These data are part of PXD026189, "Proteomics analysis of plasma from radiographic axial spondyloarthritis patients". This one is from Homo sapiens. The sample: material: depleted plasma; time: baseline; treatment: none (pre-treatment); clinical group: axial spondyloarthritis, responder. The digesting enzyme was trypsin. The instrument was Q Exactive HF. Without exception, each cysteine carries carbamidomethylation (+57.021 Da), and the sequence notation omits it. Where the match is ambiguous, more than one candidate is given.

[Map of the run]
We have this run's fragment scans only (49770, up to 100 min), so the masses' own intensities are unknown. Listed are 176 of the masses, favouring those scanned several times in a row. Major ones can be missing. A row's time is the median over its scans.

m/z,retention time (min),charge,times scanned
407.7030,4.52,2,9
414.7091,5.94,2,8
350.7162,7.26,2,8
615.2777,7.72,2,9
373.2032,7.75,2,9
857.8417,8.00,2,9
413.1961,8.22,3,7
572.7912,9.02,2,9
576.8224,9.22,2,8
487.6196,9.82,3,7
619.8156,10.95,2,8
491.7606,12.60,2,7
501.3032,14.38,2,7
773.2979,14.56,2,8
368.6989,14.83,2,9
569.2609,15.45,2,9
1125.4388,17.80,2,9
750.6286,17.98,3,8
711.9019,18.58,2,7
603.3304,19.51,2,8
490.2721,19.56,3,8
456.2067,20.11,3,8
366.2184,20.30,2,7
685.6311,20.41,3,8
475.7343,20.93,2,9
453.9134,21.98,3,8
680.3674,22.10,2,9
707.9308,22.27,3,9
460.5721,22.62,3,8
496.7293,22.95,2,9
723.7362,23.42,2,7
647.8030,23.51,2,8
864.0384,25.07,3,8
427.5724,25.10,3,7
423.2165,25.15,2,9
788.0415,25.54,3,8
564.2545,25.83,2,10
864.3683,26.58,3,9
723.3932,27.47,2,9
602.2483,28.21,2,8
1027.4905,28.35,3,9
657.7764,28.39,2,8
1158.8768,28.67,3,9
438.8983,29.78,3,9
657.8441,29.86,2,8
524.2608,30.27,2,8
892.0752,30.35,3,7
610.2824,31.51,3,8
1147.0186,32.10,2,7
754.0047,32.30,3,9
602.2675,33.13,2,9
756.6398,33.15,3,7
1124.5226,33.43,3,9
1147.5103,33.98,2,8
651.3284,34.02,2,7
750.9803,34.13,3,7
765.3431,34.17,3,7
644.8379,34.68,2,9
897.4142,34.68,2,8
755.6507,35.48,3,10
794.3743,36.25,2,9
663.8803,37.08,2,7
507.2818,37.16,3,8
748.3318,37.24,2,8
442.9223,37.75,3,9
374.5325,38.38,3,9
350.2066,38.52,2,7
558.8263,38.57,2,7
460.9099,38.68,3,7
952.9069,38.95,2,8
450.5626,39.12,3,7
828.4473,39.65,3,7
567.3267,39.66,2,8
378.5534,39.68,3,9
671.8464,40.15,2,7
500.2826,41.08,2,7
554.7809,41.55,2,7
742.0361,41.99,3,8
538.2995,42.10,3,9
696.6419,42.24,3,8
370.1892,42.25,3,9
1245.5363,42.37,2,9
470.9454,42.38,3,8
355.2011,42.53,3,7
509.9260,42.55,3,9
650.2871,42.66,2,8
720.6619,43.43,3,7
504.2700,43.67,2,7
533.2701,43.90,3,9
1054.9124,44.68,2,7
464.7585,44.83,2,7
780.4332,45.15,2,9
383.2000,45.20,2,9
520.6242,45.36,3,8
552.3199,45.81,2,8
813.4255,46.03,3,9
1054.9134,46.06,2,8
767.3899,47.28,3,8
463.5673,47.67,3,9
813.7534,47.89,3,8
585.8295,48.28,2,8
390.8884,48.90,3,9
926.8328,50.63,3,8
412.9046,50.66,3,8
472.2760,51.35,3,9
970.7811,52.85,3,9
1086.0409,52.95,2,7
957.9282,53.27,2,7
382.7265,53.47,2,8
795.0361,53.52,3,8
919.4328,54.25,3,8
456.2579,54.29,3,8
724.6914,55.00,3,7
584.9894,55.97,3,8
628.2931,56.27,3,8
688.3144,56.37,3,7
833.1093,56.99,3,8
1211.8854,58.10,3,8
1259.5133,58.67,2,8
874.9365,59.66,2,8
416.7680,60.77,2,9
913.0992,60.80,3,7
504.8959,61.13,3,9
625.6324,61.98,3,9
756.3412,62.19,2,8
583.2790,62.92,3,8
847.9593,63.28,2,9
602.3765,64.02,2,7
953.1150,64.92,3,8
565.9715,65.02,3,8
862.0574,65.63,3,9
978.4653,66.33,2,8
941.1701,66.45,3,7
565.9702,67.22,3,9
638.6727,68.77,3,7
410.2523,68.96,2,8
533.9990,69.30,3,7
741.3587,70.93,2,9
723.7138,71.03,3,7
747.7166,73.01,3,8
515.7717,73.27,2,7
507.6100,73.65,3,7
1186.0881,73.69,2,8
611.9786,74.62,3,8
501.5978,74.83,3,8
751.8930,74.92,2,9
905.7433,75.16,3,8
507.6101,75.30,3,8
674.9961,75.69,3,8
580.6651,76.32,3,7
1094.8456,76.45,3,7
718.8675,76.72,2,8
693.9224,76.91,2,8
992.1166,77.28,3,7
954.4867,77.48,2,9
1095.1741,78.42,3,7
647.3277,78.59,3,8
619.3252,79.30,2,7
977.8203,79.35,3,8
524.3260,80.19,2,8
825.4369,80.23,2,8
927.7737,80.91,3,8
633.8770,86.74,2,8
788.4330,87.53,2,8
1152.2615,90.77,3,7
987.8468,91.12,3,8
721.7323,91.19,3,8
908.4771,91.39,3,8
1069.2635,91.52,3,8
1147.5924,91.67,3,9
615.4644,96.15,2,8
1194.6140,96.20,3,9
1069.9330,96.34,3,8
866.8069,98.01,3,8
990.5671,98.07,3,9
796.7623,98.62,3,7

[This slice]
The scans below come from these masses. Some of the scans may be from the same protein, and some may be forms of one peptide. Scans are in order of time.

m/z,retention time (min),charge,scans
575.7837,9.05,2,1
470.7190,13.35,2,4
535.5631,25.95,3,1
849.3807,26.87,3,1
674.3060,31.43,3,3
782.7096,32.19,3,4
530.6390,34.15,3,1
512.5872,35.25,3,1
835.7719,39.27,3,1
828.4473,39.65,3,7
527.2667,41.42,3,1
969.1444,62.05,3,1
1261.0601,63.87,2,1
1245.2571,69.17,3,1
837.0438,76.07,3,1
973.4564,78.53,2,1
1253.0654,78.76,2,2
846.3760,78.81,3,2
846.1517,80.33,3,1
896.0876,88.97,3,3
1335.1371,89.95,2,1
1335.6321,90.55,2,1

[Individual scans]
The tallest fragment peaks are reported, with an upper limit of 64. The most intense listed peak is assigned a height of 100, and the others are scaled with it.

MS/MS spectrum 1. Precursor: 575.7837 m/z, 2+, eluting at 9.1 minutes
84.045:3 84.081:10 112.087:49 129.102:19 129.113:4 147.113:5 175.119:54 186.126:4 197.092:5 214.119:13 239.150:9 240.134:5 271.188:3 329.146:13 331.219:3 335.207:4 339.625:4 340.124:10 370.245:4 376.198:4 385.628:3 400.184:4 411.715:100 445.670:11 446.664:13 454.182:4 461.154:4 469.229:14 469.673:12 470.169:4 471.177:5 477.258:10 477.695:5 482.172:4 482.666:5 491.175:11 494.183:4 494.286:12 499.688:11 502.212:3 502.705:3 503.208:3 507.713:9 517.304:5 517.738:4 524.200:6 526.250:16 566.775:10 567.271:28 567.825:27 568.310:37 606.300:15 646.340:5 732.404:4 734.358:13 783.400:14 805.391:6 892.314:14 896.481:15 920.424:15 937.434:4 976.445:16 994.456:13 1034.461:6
Best match: VNDAQEYRR [0.99]
From: Fetuin-B (FETUB, Q9UGM5)
Assigned peaks:
84.045 immonium E-18
112.087 immonium R-17
129.113 immonium R
175.119 y(1)
186.126 a(2)
197.092 b(2)-17
214.119 b(2)
329.146 b(3)
331.219 y(2)
376.198 y(5)^2
400.184 b(4)
411.715 y(6)^2
469.229 y(7)^2
477.258 y(3)-17
494.286 y(3)
517.738 y(8)-17^2
526.250 y(8)^2
566.775 precursor-18^2
567.271 precursor-17^2
606.300 y(4)-17
734.358 y(5)-17
805.391 y(6)-17
920.424 y(7)-17
976.445 b(8)
1034.461 y(8)-17

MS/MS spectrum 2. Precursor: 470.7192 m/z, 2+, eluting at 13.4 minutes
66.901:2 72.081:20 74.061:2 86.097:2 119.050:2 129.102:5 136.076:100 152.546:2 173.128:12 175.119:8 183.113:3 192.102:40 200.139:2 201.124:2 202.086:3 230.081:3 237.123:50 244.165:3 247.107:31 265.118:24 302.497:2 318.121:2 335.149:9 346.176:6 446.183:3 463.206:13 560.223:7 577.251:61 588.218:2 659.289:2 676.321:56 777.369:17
Best match: YTVNQCR [0.99]
From: Ceruloplasmin (CP, P00450)
Assigned peaks:
72.081 immonium V
74.061 immonium T
136.076 immonium Y
173.128 int. TV-28
175.119 y(1)
183.113 int. TV-18
201.124 int. TV
237.123 a(2)
247.107 b(2)-18
265.118 b(2)
318.121 y(2)-17
335.149 y(2)
346.176 b(3)-18
446.183 y(3)-17
463.206 y(3)
560.223 y(4)-17
577.251 y(4)
659.289 y(5)-17
676.321 y(5)
777.369 y(6)

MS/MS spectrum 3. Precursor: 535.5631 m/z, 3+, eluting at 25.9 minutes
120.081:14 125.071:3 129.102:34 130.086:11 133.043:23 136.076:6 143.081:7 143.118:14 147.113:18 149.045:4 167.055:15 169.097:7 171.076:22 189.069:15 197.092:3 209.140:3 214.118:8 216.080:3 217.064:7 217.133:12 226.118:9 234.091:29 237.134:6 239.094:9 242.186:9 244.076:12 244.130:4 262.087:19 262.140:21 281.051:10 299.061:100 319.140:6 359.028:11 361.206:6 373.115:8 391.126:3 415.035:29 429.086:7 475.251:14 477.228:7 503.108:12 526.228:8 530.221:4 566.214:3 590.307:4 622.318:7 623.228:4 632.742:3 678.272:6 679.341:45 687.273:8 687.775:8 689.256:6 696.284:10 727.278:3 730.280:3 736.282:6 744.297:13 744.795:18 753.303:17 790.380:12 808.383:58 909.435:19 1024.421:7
Best match: VNKDDEEFIESNK with a calcium ion in place of two protons (+37.947 Da) (unlocalised) [0.40]
From: Ceruloplasmin (CP, P00450), if the peptide is right
Assigned peaks:
120.081 immonium F
129.102 y(1)-18
130.086 y(1)-17
147.113 y(1)
197.092 b(2)-17
214.118 b(2)
244.130 y(2)-17
477.228 y(4)
566.214 y(9)-17^2
590.307 y(5)
623.228 y(10)-18^2
687.273 y(11)-18^2
687.775 y(11)-17^2
696.284 y(11)^2
744.297 y(12)-18^2
744.795 y(12)-17^2
753.303 y(12)^2

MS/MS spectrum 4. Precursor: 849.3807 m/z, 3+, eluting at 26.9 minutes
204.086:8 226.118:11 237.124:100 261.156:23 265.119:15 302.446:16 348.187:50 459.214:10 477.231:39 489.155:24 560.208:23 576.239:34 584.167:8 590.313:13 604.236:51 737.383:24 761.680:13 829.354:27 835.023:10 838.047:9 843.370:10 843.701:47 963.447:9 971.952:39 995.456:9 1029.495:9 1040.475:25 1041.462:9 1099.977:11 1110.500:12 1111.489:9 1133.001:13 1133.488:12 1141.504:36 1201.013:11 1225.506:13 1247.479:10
Best match: TYSDHPEKVNKDDEEFIESNK plus a sodium ion in place of a proton (+21.982 Da), site not determined [0.90]
From: Ceruloplasmin (CP, P00450)
Assigned peaks:
237.124 a(2)
261.156 y(2)
265.119 b(2)
348.187 y(3)
459.214 y(4)-18
477.231 y(4)
576.239 a(5)
590.313 y(5)
604.236 b(5)
737.383 y(6)
843.370 precursor-18^3
843.701 precursor-17^3
963.447 y(16)-17^2
971.952 y(16)^2
995.456 y(8)
1040.475 y(17)^2
1099.977 b(18)^2
1110.500 y(9)
1133.001 y(19)-17^2
1141.504 y(19)^2
1225.506 y(10)

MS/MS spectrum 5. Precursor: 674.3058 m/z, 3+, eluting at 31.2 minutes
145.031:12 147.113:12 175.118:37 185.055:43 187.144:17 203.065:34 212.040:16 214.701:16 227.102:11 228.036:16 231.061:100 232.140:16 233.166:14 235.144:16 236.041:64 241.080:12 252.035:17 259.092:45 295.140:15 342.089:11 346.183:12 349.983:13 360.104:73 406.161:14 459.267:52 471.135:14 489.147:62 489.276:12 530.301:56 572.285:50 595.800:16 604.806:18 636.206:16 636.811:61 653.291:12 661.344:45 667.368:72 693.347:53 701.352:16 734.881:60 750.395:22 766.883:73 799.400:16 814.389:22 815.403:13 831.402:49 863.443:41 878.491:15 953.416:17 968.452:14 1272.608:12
Best match: DDEEFIESNKM[Oxidation]HAINGR [0.99]
From: Ceruloplasmin (CP, P00450)
Assigned peaks:
175.118 y(1)
203.065 a(2)
231.061 b(2)
232.140 y(2)
241.080 int. EE-18
259.092 int. EE
342.089 b(3)-18
346.183 y(3)
360.104 b(3)
406.161 int. EEF
459.267 y(4)
471.135 b(4)-18
489.147 b(4)
530.301 y(5)
572.285 y(10)^2
604.806 y(11)-64^2
636.206 b(5)
636.811 y(11)^2
667.368 y(6)
693.347 y(12)^2
734.881 y(13)-64^2
750.395 y(7)-64
766.883 y(13)^2
799.400 y(14)-64^2
814.389 y(7)
831.402 y(14)^2
878.491 y(8)-64
1272.608 y(11)

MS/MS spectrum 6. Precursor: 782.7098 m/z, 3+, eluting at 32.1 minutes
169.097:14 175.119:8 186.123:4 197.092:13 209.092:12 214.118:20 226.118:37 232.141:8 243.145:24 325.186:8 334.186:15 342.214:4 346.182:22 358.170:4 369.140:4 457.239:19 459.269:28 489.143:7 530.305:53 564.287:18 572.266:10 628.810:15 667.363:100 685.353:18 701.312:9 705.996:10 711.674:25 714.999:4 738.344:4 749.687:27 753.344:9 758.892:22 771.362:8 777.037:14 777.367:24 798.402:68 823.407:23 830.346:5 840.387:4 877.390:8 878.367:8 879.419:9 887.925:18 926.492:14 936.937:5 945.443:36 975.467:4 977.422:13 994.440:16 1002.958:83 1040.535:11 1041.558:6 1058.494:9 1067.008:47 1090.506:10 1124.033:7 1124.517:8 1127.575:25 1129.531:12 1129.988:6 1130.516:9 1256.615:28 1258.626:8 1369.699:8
Compared with scan 5, this peptide measures about 325.21 Da heavier. Shared peaks include that scan's y(1), y(2), y(3), y(4), y(5) and y(6).
Best match: VNKDDEEFIESNKMHAINGR [0.99]
From: Ceruloplasmin (CP, P00450)
Assigned peaks:
175.119 y(1)
186.123 a(2)
197.092 b(2)-17
214.118 b(2)
232.141 y(2)
243.145 int. NK
325.186 b(3)-17
334.186 y(6)^2
342.214 b(3)
346.182 y(3)
358.170 int. NKD
457.239 b(4)
459.269 y(4)
489.143 int. DDEE
530.305 y(5)
564.287 y(10)^2
572.266 b(5)
628.810 y(11)^2
667.363 y(6)
685.353 y(12)^2
701.312 b(6)
711.674 y(18)^3
749.687 y(19)^3
758.892 y(13)^2
777.037 precursor-17^3
777.367 precursor-17^3 M+1
798.402 y(7)
823.407 y(14)^2
830.346 b(7)
840.387 b(14)^2
879.419 y(15)-17^2
887.925 y(15)^2
926.492 y(8)
936.937 y(16)-17^2
945.443 y(16)^2
977.422 b(8)
994.440 y(17)-17^2
1002.958 y(17)^2
1040.535 y(9)
1058.494 y(18)-17^2
1067.008 y(18)^2
1090.506 b(9)
1124.033 y(19)^2
1127.575 y(10)
1256.615 y(11)
1369.699 y(12)

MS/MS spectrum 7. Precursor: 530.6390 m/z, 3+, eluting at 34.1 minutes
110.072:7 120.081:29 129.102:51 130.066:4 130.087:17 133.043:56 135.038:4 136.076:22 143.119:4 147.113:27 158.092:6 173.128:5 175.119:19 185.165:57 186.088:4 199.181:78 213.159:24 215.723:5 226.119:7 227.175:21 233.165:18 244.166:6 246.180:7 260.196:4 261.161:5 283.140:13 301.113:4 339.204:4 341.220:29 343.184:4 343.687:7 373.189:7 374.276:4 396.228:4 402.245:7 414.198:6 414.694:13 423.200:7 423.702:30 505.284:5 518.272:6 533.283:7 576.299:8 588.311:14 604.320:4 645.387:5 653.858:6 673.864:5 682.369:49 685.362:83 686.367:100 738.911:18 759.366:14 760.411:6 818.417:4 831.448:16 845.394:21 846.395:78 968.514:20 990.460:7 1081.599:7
Best match: ILGPQLHADVGDKVK [0.99]
From: Ceruloplasmin (CP, P00450)
Assigned peaks:
110.072 immonium H
129.102 y(1)-18
130.087 y(1)-17
147.113 y(1)
199.181 a(2)
227.175 b(2)
246.180 y(2)
283.140 int. GPQ
339.204 int. PQL
374.276 y(3)
423.200 int. HADV
645.387 y(6)
653.858 y(12)^2
673.864 y(13)-17^2
682.369 y(13)^2
738.911 y(14)^2
760.411 y(7)
831.448 y(8)
968.514 y(9)
1081.599 y(10)

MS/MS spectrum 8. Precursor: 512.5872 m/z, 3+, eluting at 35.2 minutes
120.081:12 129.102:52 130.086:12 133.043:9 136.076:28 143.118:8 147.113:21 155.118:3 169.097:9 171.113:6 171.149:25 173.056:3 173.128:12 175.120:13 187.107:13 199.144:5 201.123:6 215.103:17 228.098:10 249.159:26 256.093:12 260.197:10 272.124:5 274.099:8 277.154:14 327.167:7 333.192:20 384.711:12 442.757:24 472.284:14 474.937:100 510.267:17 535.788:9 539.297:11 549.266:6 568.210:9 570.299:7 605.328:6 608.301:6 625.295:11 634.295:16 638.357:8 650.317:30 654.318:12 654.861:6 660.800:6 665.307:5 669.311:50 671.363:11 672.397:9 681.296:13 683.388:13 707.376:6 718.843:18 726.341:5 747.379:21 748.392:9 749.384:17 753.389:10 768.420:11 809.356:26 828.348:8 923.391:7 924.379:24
Best match: VVYRQ[Deamidated]YTDSTFR [0.95]
From: Ceruloplasmin (CP, P00450)
Assigned peaks:
120.081 immonium F
136.076 immonium Y
171.149 a(2)
175.120 y(1)
199.144 b(2)
510.267 y(4)
625.295 y(5)
660.800 y(10)-17^2
669.311 y(10)^2
718.843 y(11)^2
726.341 y(6)

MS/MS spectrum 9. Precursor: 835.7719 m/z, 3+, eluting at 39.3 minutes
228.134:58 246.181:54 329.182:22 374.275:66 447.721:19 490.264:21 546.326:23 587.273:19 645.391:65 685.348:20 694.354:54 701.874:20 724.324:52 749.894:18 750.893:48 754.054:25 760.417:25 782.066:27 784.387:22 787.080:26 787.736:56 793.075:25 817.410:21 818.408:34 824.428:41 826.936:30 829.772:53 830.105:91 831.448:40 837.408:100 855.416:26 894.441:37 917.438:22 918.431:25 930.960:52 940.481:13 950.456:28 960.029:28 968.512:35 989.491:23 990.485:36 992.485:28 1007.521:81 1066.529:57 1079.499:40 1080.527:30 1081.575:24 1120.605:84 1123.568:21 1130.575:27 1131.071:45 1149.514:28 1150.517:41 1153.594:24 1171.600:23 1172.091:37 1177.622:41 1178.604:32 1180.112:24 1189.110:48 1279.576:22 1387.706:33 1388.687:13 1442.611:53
Best match: no peptide assigned

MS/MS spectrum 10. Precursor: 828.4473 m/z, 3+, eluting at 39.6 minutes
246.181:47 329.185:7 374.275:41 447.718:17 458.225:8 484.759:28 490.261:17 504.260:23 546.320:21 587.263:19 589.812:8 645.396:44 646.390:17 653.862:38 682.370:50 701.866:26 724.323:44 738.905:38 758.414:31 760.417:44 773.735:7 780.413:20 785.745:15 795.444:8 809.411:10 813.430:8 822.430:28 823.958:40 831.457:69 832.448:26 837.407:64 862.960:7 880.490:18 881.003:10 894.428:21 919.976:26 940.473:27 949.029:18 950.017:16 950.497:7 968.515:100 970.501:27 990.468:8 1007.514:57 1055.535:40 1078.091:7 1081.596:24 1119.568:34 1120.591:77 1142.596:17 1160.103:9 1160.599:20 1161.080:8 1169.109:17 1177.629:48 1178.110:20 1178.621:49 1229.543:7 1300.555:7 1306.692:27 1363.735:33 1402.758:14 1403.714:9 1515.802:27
Relative to scan 7, this peptide measures about 893.42 Da heavier. The peaks in common include that scan's y(6), y(7), y(8), y(9), y(10), y(12)^2, y(13)^2 and y(14)^2. Moved by the same mass: that scan's b(2) to 1120.591 (b(10) here).
Best match: KAEEEHLGILGPQLHADVGDKVK [0.99]
From: Ceruloplasmin (CP, P00450)
Assigned peaks:
246.181 y(2)
329.185 b(3)
374.275 y(3)
447.718 b(8)^2
458.225 b(4)
484.759 y(9)^2
504.260 b(9)^2
546.320 y(5)
587.263 b(5)
645.396 y(6)
653.862 y(12)^2
682.370 y(13)^2
701.866 b(13)^2
724.323 b(6)
738.905 y(14)^2
758.414 b(14)^2
760.417 y(7)
785.745 y(22)^3
795.444 y(15)^2
809.411 a(7)
822.430 precursor-18^3
823.958 y(16)^2
831.457 y(8)
837.407 b(7)
880.490 y(17)^2
894.428 b(8)
919.976 b(17)^2
949.029 y(18)^2
950.497 y(9)-18
968.515 y(9)
1007.514 b(9)
1055.535 b(20)^2
1078.091 y(20)^2
1081.596 y(10)
1119.568 b(21)^2
1120.591 b(10)
1142.596 y(21)^2
1160.103 b(22)-18^2
1160.599 b(11)-17
1169.109 b(22)^2
1177.629 b(11)
1178.110 y(22)^2
1178.621 y(22)^2 M+1
1306.692 y(12)
1363.735 y(13)
1402.758 b(13)
1515.802 b(14)

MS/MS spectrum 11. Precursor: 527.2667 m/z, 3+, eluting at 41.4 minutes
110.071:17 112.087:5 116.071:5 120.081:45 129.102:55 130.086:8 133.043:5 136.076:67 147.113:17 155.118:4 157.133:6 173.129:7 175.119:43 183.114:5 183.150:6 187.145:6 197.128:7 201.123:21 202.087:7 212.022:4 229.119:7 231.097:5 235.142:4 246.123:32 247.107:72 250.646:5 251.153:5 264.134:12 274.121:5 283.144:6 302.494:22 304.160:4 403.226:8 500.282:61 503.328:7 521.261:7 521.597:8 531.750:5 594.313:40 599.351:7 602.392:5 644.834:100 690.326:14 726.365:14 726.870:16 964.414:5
Best match: QYTD[Dehydrated]STFRVPVER [0.40] / QYTDST[Dehydrated]FRVPVER [0.25] / QYTDS[Dehydrated]TFRVPVER [0.20]
Same sequence; the site is what is uncertain.
From: Ceruloplasmin (CP, P00450)
Assigned peaks under the best match:
112.087 immonium R-17
120.081 immonium F
136.076 immonium Y
175.119 y(1)
197.128 int. VP
201.123 int. VE-28
229.119 int. VE
250.646 y(4)^2
264.134 a(2)
274.121 b(2)-18
304.160 y(2)
403.226 y(3)
500.282 y(4)
521.261 precursor-18^3
521.597 precursor-18^3 M+1
531.750 b(9)-18^2
594.313 y(10)^2
599.351 y(5)
644.834 y(11)^2
726.365 y(12)^2
726.870 y(12)^2 M+1
964.414 b(8)-17

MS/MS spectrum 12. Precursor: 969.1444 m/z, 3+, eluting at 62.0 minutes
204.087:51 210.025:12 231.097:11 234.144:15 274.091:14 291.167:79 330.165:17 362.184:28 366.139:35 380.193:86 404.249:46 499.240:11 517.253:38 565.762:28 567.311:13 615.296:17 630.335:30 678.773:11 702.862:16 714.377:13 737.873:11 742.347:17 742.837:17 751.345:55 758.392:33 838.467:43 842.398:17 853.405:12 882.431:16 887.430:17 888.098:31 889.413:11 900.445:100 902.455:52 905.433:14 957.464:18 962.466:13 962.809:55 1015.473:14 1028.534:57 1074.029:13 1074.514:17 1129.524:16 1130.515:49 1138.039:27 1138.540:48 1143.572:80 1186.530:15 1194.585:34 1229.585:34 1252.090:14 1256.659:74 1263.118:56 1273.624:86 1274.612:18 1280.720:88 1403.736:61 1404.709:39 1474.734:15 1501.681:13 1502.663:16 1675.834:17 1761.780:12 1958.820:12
Best match: ELHHLQEQ[Deamidated]NVSNAFLDKGEFYIGSK selected as M+1 [0.90]
From: Ceruloplasmin (CP, P00450)
Assigned peaks:
234.144 y(2)
291.167 y(3)
362.184 b(3)-18
380.193 b(3)
404.249 y(4)
499.240 b(4)-18
517.253 b(4)
565.762 b(9)^2
567.311 y(5)
615.296 b(10)^2
630.335 b(5)
714.377 y(6)
737.873 y(13)^2
742.347 b(13)-18^2
742.837 b(13)-17^2
751.345 b(13)^2
758.392 b(6)
882.431 y(8)-18
887.430 b(7)
888.098 y(23)^3
900.445 y(8)
962.809 precursor-18^3
1028.534 y(9)
1074.029 y(19)^2
1129.524 y(20)-17^2
1130.515 b(9)
1138.039 y(20)^2
1138.540 y(20)^2 M+1
1143.572 y(10)
1194.585 y(21)^2
1229.585 b(10)
1256.659 y(11)
1263.118 y(22)^2
1403.736 y(12)
1474.734 y(13)
1501.681 b(13)
1675.834 y(15)

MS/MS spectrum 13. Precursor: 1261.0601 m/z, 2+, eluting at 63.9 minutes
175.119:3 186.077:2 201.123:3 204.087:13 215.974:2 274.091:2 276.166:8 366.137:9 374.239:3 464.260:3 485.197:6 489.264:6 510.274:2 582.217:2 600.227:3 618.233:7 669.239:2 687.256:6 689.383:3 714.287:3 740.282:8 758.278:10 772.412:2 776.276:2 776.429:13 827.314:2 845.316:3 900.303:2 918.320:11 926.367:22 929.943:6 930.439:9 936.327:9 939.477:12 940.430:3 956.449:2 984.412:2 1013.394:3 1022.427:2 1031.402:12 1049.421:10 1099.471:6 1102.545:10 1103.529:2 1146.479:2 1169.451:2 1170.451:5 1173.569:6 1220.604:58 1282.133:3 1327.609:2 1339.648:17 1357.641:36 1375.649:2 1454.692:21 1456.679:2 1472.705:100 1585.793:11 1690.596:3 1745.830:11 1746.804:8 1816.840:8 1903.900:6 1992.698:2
Best match: SGAGTEDSACIPW[Oxidation]AYYSTVDQVK [0.90]
From: Ceruloplasmin (CP, P00450)
Assigned peaks:
201.123 int. TV
374.239 y(3)
485.197 b(6)-18
489.264 y(4)
600.227 b(7)-18
618.233 b(7)
687.256 b(8)-18
689.383 y(6)
776.429 y(7)
918.320 b(10)-18
936.327 b(10)
939.477 y(8)
1031.402 b(11)-18
1049.421 b(11)
1102.545 y(9)
1146.479 b(12)
1173.569 y(10)
1357.641 y(11)-18
1375.649 y(11)
1454.692 y(12)-18
1472.705 y(12)
1585.793 y(13)
1745.830 y(14)
1816.840 y(15)
1903.900 y(16)

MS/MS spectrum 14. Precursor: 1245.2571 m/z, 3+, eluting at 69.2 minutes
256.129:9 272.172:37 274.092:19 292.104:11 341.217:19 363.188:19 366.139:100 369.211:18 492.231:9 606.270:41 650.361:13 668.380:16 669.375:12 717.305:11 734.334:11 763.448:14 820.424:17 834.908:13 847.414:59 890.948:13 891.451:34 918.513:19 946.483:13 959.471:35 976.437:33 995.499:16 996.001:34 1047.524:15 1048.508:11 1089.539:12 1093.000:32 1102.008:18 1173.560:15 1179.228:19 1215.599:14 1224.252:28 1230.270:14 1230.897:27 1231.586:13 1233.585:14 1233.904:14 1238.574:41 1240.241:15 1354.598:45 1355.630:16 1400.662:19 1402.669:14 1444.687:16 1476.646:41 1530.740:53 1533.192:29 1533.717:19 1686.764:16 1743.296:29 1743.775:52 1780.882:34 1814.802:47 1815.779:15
Best match: TPGIWLLHCHVTDHIHAGM[Oxidation]ETTYTVLQNEDTK [0.90]
From: Ceruloplasmin (CP, P00450)
Assigned peaks:
256.129 b(3)
341.217 a(4)
363.188 y(3)
369.211 b(4)
492.231 y(4)
606.270 y(5)
650.361 b(6)-18
668.380 b(6)
717.305 y(6)-17
734.334 y(6)
763.448 b(7)-18
847.414 y(7)
890.948 b(15)^2
918.513 b(8)
946.483 y(8)
959.471 b(16)^2
1047.524 y(9)
1179.228 y(30)^3
1215.599 b(10)
1530.740 b(13)
1533.717 y(26)^2
1780.882 b(15)

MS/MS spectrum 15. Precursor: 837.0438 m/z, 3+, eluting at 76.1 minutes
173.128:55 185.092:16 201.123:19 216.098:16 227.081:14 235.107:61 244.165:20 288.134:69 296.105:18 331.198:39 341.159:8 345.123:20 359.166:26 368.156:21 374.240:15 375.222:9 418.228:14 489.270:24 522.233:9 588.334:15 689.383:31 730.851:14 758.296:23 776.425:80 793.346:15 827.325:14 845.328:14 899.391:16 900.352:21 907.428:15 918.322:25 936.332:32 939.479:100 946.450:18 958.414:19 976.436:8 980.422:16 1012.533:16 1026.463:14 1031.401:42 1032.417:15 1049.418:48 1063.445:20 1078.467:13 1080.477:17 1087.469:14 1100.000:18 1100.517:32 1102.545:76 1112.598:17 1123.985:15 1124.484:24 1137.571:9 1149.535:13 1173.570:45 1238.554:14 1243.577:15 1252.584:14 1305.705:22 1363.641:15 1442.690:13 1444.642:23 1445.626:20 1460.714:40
Relative to scan 13, this peptide measures about 12.00 Da lighter. Shared peaks include scan 13's b(11), y(3), y(4), y(6), y(7), y(8), y(9) and y(10). Shifted by that mass: scan 13's y(11) to 1363.641, y(12) to 1460.714.
Best match: SGAGTEDSACIPW[Trp->Kynurenin]AYYSTVDQVK [0.90]
From: Ceruloplasmin (CP, P00450)
Assigned peaks:
173.128 int. TV-28
201.123 int. TV
216.098 b(3)
235.107 int. AY
288.134 int. PW[Trp->Kynurenin]
374.240 y(3)
489.270 y(4)
522.233 int. PW[Trp->Kynurenin]AY
588.334 y(5)
689.383 y(6)
730.851 y(12)^2
758.296 b(9)-18
776.425 y(7)
918.322 b(10)-18
936.332 b(10)
939.479 y(8)
946.450 y(16)^2
1031.401 b(11)-18
1049.418 b(11)
1102.545 y(9)
1173.570 y(10)
1363.641 y(11)
1442.690 y(12)-18
1460.714 y(12)

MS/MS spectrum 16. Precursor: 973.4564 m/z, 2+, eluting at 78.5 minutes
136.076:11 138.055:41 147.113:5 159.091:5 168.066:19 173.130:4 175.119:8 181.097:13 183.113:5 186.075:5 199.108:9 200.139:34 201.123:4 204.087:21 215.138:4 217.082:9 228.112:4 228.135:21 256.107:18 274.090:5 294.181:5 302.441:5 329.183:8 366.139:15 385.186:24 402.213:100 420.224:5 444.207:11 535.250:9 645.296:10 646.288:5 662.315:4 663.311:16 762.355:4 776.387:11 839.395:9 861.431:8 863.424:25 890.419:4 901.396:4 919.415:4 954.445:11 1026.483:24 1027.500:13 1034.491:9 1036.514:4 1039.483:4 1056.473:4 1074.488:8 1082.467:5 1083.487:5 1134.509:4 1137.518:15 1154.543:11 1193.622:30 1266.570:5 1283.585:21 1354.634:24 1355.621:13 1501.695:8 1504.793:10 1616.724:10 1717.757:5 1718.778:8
Best match: no peptide assigned

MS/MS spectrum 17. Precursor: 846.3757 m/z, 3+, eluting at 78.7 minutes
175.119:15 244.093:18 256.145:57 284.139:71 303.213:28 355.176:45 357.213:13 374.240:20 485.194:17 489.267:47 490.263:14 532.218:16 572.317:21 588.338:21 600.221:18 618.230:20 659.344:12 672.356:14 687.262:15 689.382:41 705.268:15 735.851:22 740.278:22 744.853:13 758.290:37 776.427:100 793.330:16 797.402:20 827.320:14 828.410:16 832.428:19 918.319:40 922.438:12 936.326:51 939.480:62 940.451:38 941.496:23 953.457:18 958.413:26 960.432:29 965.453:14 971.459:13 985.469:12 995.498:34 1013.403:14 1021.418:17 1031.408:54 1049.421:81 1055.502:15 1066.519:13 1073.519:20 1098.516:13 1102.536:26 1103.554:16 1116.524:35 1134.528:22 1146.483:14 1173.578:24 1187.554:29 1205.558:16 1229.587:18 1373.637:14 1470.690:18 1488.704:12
Compared with scan 13, this peptide measures about 16.00 Da heavier. The peaks in common include scan 13's b(12), y(3), y(4), y(6), y(7), y(8), y(9) and y(10). Shifted by that mass: that scan's y(12) to 1488.704.
Best match: SGAGTEDSACIPW[Dioxidation]AYYSTVDQVK [0.85]
From: Ceruloplasmin (CP, P00450)
Assigned peaks:
244.093 int. DQ
357.213 y(3)-17
374.240 y(3)
485.194 b(6)-18
489.267 y(4)
588.338 y(5)
600.221 b(7)-18
618.230 b(7)
672.356 y(6)-17
687.262 b(8)-18
689.382 y(6)
705.268 b(8)
735.851 y(12)-18^2
744.853 y(12)^2
758.290 b(9)-18
776.427 y(7)
918.319 b(10)-18
922.438 y(8)-17
936.326 b(10)
939.480 y(8)
960.432 y(16)^2
1021.418 a(11)
1031.408 b(11)-18
1049.421 b(11)
1102.536 y(9)
1146.483 b(12)
1173.578 y(10)
1373.637 y(11)-18
1470.690 y(12)-18
1488.704 y(12)

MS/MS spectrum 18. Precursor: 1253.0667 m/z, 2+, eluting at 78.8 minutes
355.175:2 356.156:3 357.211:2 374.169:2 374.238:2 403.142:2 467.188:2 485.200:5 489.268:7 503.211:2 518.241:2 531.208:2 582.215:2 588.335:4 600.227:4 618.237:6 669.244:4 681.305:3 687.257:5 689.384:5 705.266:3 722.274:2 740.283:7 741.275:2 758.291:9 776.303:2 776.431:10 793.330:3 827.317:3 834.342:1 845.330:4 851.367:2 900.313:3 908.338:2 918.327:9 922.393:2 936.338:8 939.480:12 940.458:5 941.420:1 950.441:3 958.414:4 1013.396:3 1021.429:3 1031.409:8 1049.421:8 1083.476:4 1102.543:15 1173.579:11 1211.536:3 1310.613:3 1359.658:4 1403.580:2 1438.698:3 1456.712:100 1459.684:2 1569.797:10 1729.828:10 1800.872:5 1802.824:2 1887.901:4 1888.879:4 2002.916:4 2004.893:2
Relative to scan 15, the neutral mass is about 3.99 Da lighter. The peaks in common include that scan's b(11), y(3), y(4), y(5), y(6), y(8), y(9) and y(10). Shifted by that mass: that scan's y(11) to 1359.658, y(12) to 1456.712.
Best match: SGAGTEDSACIPWAYYSTVDQVK [0.99]
From: Ceruloplasmin (CP, P00450)
Assigned peaks:
355.175 int. PWA
356.156 b(5)-18
357.211 y(3)-17
374.169 b(5)
374.238 y(3)
485.200 b(6)-18
489.268 y(4)
503.211 b(6)
518.241 int. PWAY
588.335 y(5)
600.227 b(7)-18
618.237 b(7)
681.305 int. PWAYY
687.257 b(8)-18
689.384 y(6)
705.266 b(8)
758.291 b(9)-18
776.303 b(9)
908.338 a(10)
918.327 b(10)-18
936.338 b(10)
939.480 y(8)
1021.429 a(11)
1031.409 b(11)-18
1049.421 b(11)
1102.543 y(9)
1173.579 y(10)
1359.658 y(11)
1403.580 b(14)
1438.698 y(12)-18
1456.712 y(12)
1569.797 y(13)
1729.828 y(14)
1800.872 y(15)
1887.901 y(16)
2002.916 y(17)

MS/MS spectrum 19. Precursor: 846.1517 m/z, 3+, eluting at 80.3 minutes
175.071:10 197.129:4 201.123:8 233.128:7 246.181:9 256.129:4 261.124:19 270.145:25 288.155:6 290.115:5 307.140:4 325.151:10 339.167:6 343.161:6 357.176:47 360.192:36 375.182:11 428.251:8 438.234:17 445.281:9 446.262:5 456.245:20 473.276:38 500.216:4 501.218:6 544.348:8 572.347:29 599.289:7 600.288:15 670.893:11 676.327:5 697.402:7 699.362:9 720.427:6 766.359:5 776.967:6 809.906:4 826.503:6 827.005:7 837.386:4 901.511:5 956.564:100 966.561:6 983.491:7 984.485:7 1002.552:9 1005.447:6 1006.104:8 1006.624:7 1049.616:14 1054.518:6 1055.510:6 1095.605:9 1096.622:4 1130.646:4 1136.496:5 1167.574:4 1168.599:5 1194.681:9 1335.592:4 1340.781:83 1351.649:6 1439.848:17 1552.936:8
Best match: LESLELCHLVLQQGRKQLLEK selected as M+2 [0.25]
From: Clathrin heavy chain 2 (CLTCL1, P53675), if the peptide is right
Assigned peaks:
670.893 y(11)^2
720.427 y(12)^2
776.967 y(13)^2
1340.781 y(11)
1439.848 y(12)
1552.936 y(13)

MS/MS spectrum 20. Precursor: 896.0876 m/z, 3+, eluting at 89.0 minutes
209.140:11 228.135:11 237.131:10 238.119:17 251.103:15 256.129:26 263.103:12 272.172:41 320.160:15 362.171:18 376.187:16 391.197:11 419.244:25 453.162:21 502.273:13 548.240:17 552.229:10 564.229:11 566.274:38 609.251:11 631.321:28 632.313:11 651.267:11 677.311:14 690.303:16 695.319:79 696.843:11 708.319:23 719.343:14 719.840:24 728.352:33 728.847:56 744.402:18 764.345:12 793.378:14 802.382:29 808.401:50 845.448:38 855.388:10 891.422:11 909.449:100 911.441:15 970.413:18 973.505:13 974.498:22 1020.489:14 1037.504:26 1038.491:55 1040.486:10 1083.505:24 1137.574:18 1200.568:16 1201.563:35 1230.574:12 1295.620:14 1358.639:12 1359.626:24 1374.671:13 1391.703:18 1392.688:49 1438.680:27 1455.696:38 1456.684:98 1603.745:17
Best match: GVYSSDVFDIFPGTYQ[Deamidated]TLEM[Oxidation]FPR [0.85] / GVYSSDVFDIFPGTYQTLEM[Oxidation]FPR selected as M+1 [0.10]
Deamidation and a 13C precursor both add about 1 Da.
From: Ceruloplasmin (CP, P00450)
Assigned peaks under the best match:
238.119 int. PGT-18
251.103 int. YS
256.129 int. PGT
263.103 int. FD
272.172 y(2)
320.160 b(3)
362.171 int. DVF
376.187 int. FDI
419.244 y(3)
453.162 int. YSSD
566.274 y(4)
609.251 b(6)
631.321 y(5)-64
677.311 y(5)-18
690.303 b(7)-18
695.319 y(5)
696.843 y(12)-64^2
708.319 b(7)
719.840 y(12)-18^2
728.847 y(12)^2
744.402 y(6)-64
793.378 y(13)-18^2
802.382 y(13)^2
808.401 y(6)
845.448 y(7)-64
855.388 b(8)
909.449 y(7)
970.413 b(9)
974.498 y(8)-64
1020.489 y(8)-18
1038.491 y(8)
1083.505 b(10)
1201.563 y(9)
1230.574 b(11)
1295.620 y(11)-64
1359.626 y(11)
1438.680 y(12)-18
1456.684 y(12)
1603.745 y(13)

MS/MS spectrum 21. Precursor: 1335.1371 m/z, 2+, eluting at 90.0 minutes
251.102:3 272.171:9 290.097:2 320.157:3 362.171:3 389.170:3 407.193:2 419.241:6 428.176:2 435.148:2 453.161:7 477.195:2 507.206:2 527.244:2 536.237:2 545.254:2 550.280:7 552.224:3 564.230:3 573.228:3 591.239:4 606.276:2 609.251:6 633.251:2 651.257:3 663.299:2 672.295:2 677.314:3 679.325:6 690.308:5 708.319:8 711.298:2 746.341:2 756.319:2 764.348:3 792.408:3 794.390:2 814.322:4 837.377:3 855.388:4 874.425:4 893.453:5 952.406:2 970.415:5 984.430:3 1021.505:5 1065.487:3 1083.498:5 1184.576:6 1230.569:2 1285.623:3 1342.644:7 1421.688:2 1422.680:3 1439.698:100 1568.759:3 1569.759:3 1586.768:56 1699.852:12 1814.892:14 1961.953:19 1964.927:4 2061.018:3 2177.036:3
Compared with scan 20, this peptide measures about 16.98 Da lighter. The peaks in common include scan 20's b(6), b(7), b(8), b(9), b(10), b(11), y(2) and y(3). Shifted by that mass: scan 20's y(8) to 1021.505, y(9) to 1184.576, y(11) to 1342.644, y(12) to 1439.698, y(13) to 1586.768.
Best match: GVYSSDVFDIFPGTYQTLEMFPR [0.99]
From: Ceruloplasmin (CP, P00450)
Assigned peaks:
251.102 int. YS
272.171 y(2)
290.097 int. SSD
320.157 b(3)
362.171 int. DVF
407.193 b(4)
419.241 y(3)
453.161 int. YSSD
477.195 int. DVFD
550.280 y(4)
591.239 b(6)-18
609.251 b(6)
679.325 y(5)
690.308 b(7)-18
708.319 b(7)
792.408 y(6)
837.377 b(8)-18
855.388 b(8)
893.453 y(7)
952.406 b(9)-18
970.415 b(9)
1021.505 y(8)
1065.487 b(10)-18
1083.498 b(10)
1184.576 y(9)
1230.569 b(11)
1285.623 y(10)
1342.644 y(11)
1421.688 y(12)-18
1422.680 y(12)-17
1439.698 y(12)
1568.759 y(13)-18
1569.759 y(13)-18 M+1
1586.768 y(13)
1699.852 y(14)
1814.892 y(15)
1961.953 y(16)
2061.018 y(17)

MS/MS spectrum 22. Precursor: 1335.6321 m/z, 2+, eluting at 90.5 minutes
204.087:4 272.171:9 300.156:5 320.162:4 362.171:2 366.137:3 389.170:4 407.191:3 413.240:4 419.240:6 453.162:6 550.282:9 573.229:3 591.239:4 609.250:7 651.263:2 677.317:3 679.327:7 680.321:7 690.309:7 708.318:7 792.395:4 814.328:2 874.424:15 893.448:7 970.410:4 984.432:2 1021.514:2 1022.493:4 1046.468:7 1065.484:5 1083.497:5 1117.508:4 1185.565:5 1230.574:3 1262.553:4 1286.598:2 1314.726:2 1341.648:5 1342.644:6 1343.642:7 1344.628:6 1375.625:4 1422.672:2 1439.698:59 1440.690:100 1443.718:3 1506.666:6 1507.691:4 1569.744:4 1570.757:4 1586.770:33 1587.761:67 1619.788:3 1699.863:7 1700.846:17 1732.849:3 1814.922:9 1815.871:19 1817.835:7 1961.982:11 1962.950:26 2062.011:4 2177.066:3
Relative to scan 21, this peptide measures about 0.99 Da heavier. Shared peaks include that scan's b(10), b(11), y(2), y(3), y(4), y(5), y(6) and y(7). Moved by the same mass: scan 21's y(8) to 1022.493, y(9) to 1185.565, y(10) to 1286.598, y(11) to 1343.642, y(12) to 1440.690.
Best match: GVYSSDVFDIFPGTYQ[Deamidated]TLEMFPR [0.98]
From: Ceruloplasmin (CP, P00450)
Assigned peaks:
272.171 y(2)
320.162 b(3)
362.171 int. DVF
389.170 int. SSDV
407.191 b(4)
419.240 y(3)
453.162 int. YSSD
550.282 y(4)
591.239 b(6)-18
609.250 b(6)
679.327 y(5)
690.309 b(7)-18
708.318 b(7)
792.395 y(6)
893.448 y(7)
970.410 b(9)
1022.493 y(8)
1065.484 b(10)-18
1083.497 b(10)
1185.565 y(9)
1230.574 b(11)
1286.598 y(10)
1343.642 y(11)
1422.672 y(12)-18
1440.690 y(12)
1569.744 y(13)-18
1570.757 y(13)-18 M+1
1587.761 y(13)
1700.846 y(14)
1815.871 y(15)
1962.950 y(16)
2062.011 y(17)
2177.066 y(18)

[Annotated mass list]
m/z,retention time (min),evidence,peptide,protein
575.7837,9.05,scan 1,VNDAQEYRR,FETUB
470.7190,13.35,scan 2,YTVNQCR,CP
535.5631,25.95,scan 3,"VNKDDEEFIESNK and a calcium ion in place of two protons (+37.947 Da), position not fixed by the fragments (only a guess)","CP, if the peptide is right"
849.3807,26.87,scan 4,"TYSDHPEKVNKDDEEFIESNK, carrying a sodium ion in place of a proton (+21.982 Da) at an undetermined site",CP
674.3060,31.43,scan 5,DDEEFIESNKM[Oxidation]HAINGR,CP
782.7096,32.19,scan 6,VNKDDEEFIESNKMHAINGR,CP
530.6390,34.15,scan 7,ILGPQLHADVGDKVK,CP
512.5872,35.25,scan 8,VVYRQ[Deamidated]YTDSTFR,CP
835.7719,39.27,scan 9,unassigned,-
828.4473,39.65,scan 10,KAEEEHLGILGPQLHADVGDKVK,CP
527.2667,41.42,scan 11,QYTD[Dehydrated]STFRVPVER (site uncertain),CP
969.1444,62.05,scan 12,ELHHLQEQ[Deamidated]NVSNAFLDKGEFYIGSK selected as M+1,CP
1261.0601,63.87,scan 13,SGAGTEDSACIPW[Oxidation]AYYSTVDQVK,CP
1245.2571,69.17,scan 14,TPGIWLLHCHVTDHIHAGM[Oxidation]ETTYTVLQNEDTK,CP
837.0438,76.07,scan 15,SGAGTEDSACIPW[Trp->Kynurenin]AYYSTVDQVK,CP
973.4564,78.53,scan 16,unassigned,-
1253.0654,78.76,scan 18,SGAGTEDSACIPWAYYSTVDQVK,CP
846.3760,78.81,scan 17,SGAGTEDSACIPW[Dioxidation]AYYSTVDQVK,CP
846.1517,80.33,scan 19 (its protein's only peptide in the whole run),LESLELCHLVLQQGRKQLLEK selected as M+2 (only a guess),"CLTCL1, if the peptide is right (rests on one peptide)"
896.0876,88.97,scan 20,GVYSSDVFDIFPGTYQ[Deamidated]TLEM[Oxidation]FPR,CP
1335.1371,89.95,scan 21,GVYSSDVFDIFPGTYQTLEMFPR,CP
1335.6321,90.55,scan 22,GVYSSDVFDIFPGTYQ[Deamidated]TLEMFPR,CP

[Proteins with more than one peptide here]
- Scans 2, 4, 5, 6, 7, 8, 10, 11, 12, 13, 14, 15, 17, 18, 20, 21 and 22: 12 peptides of Ceruloplasmin (CP, P00450). These scans cover residues 713-719, 754-778, 782-821, 865-887, 937-964 and 1009-1063 of its 1065 residues. Scan 3 may belong here too.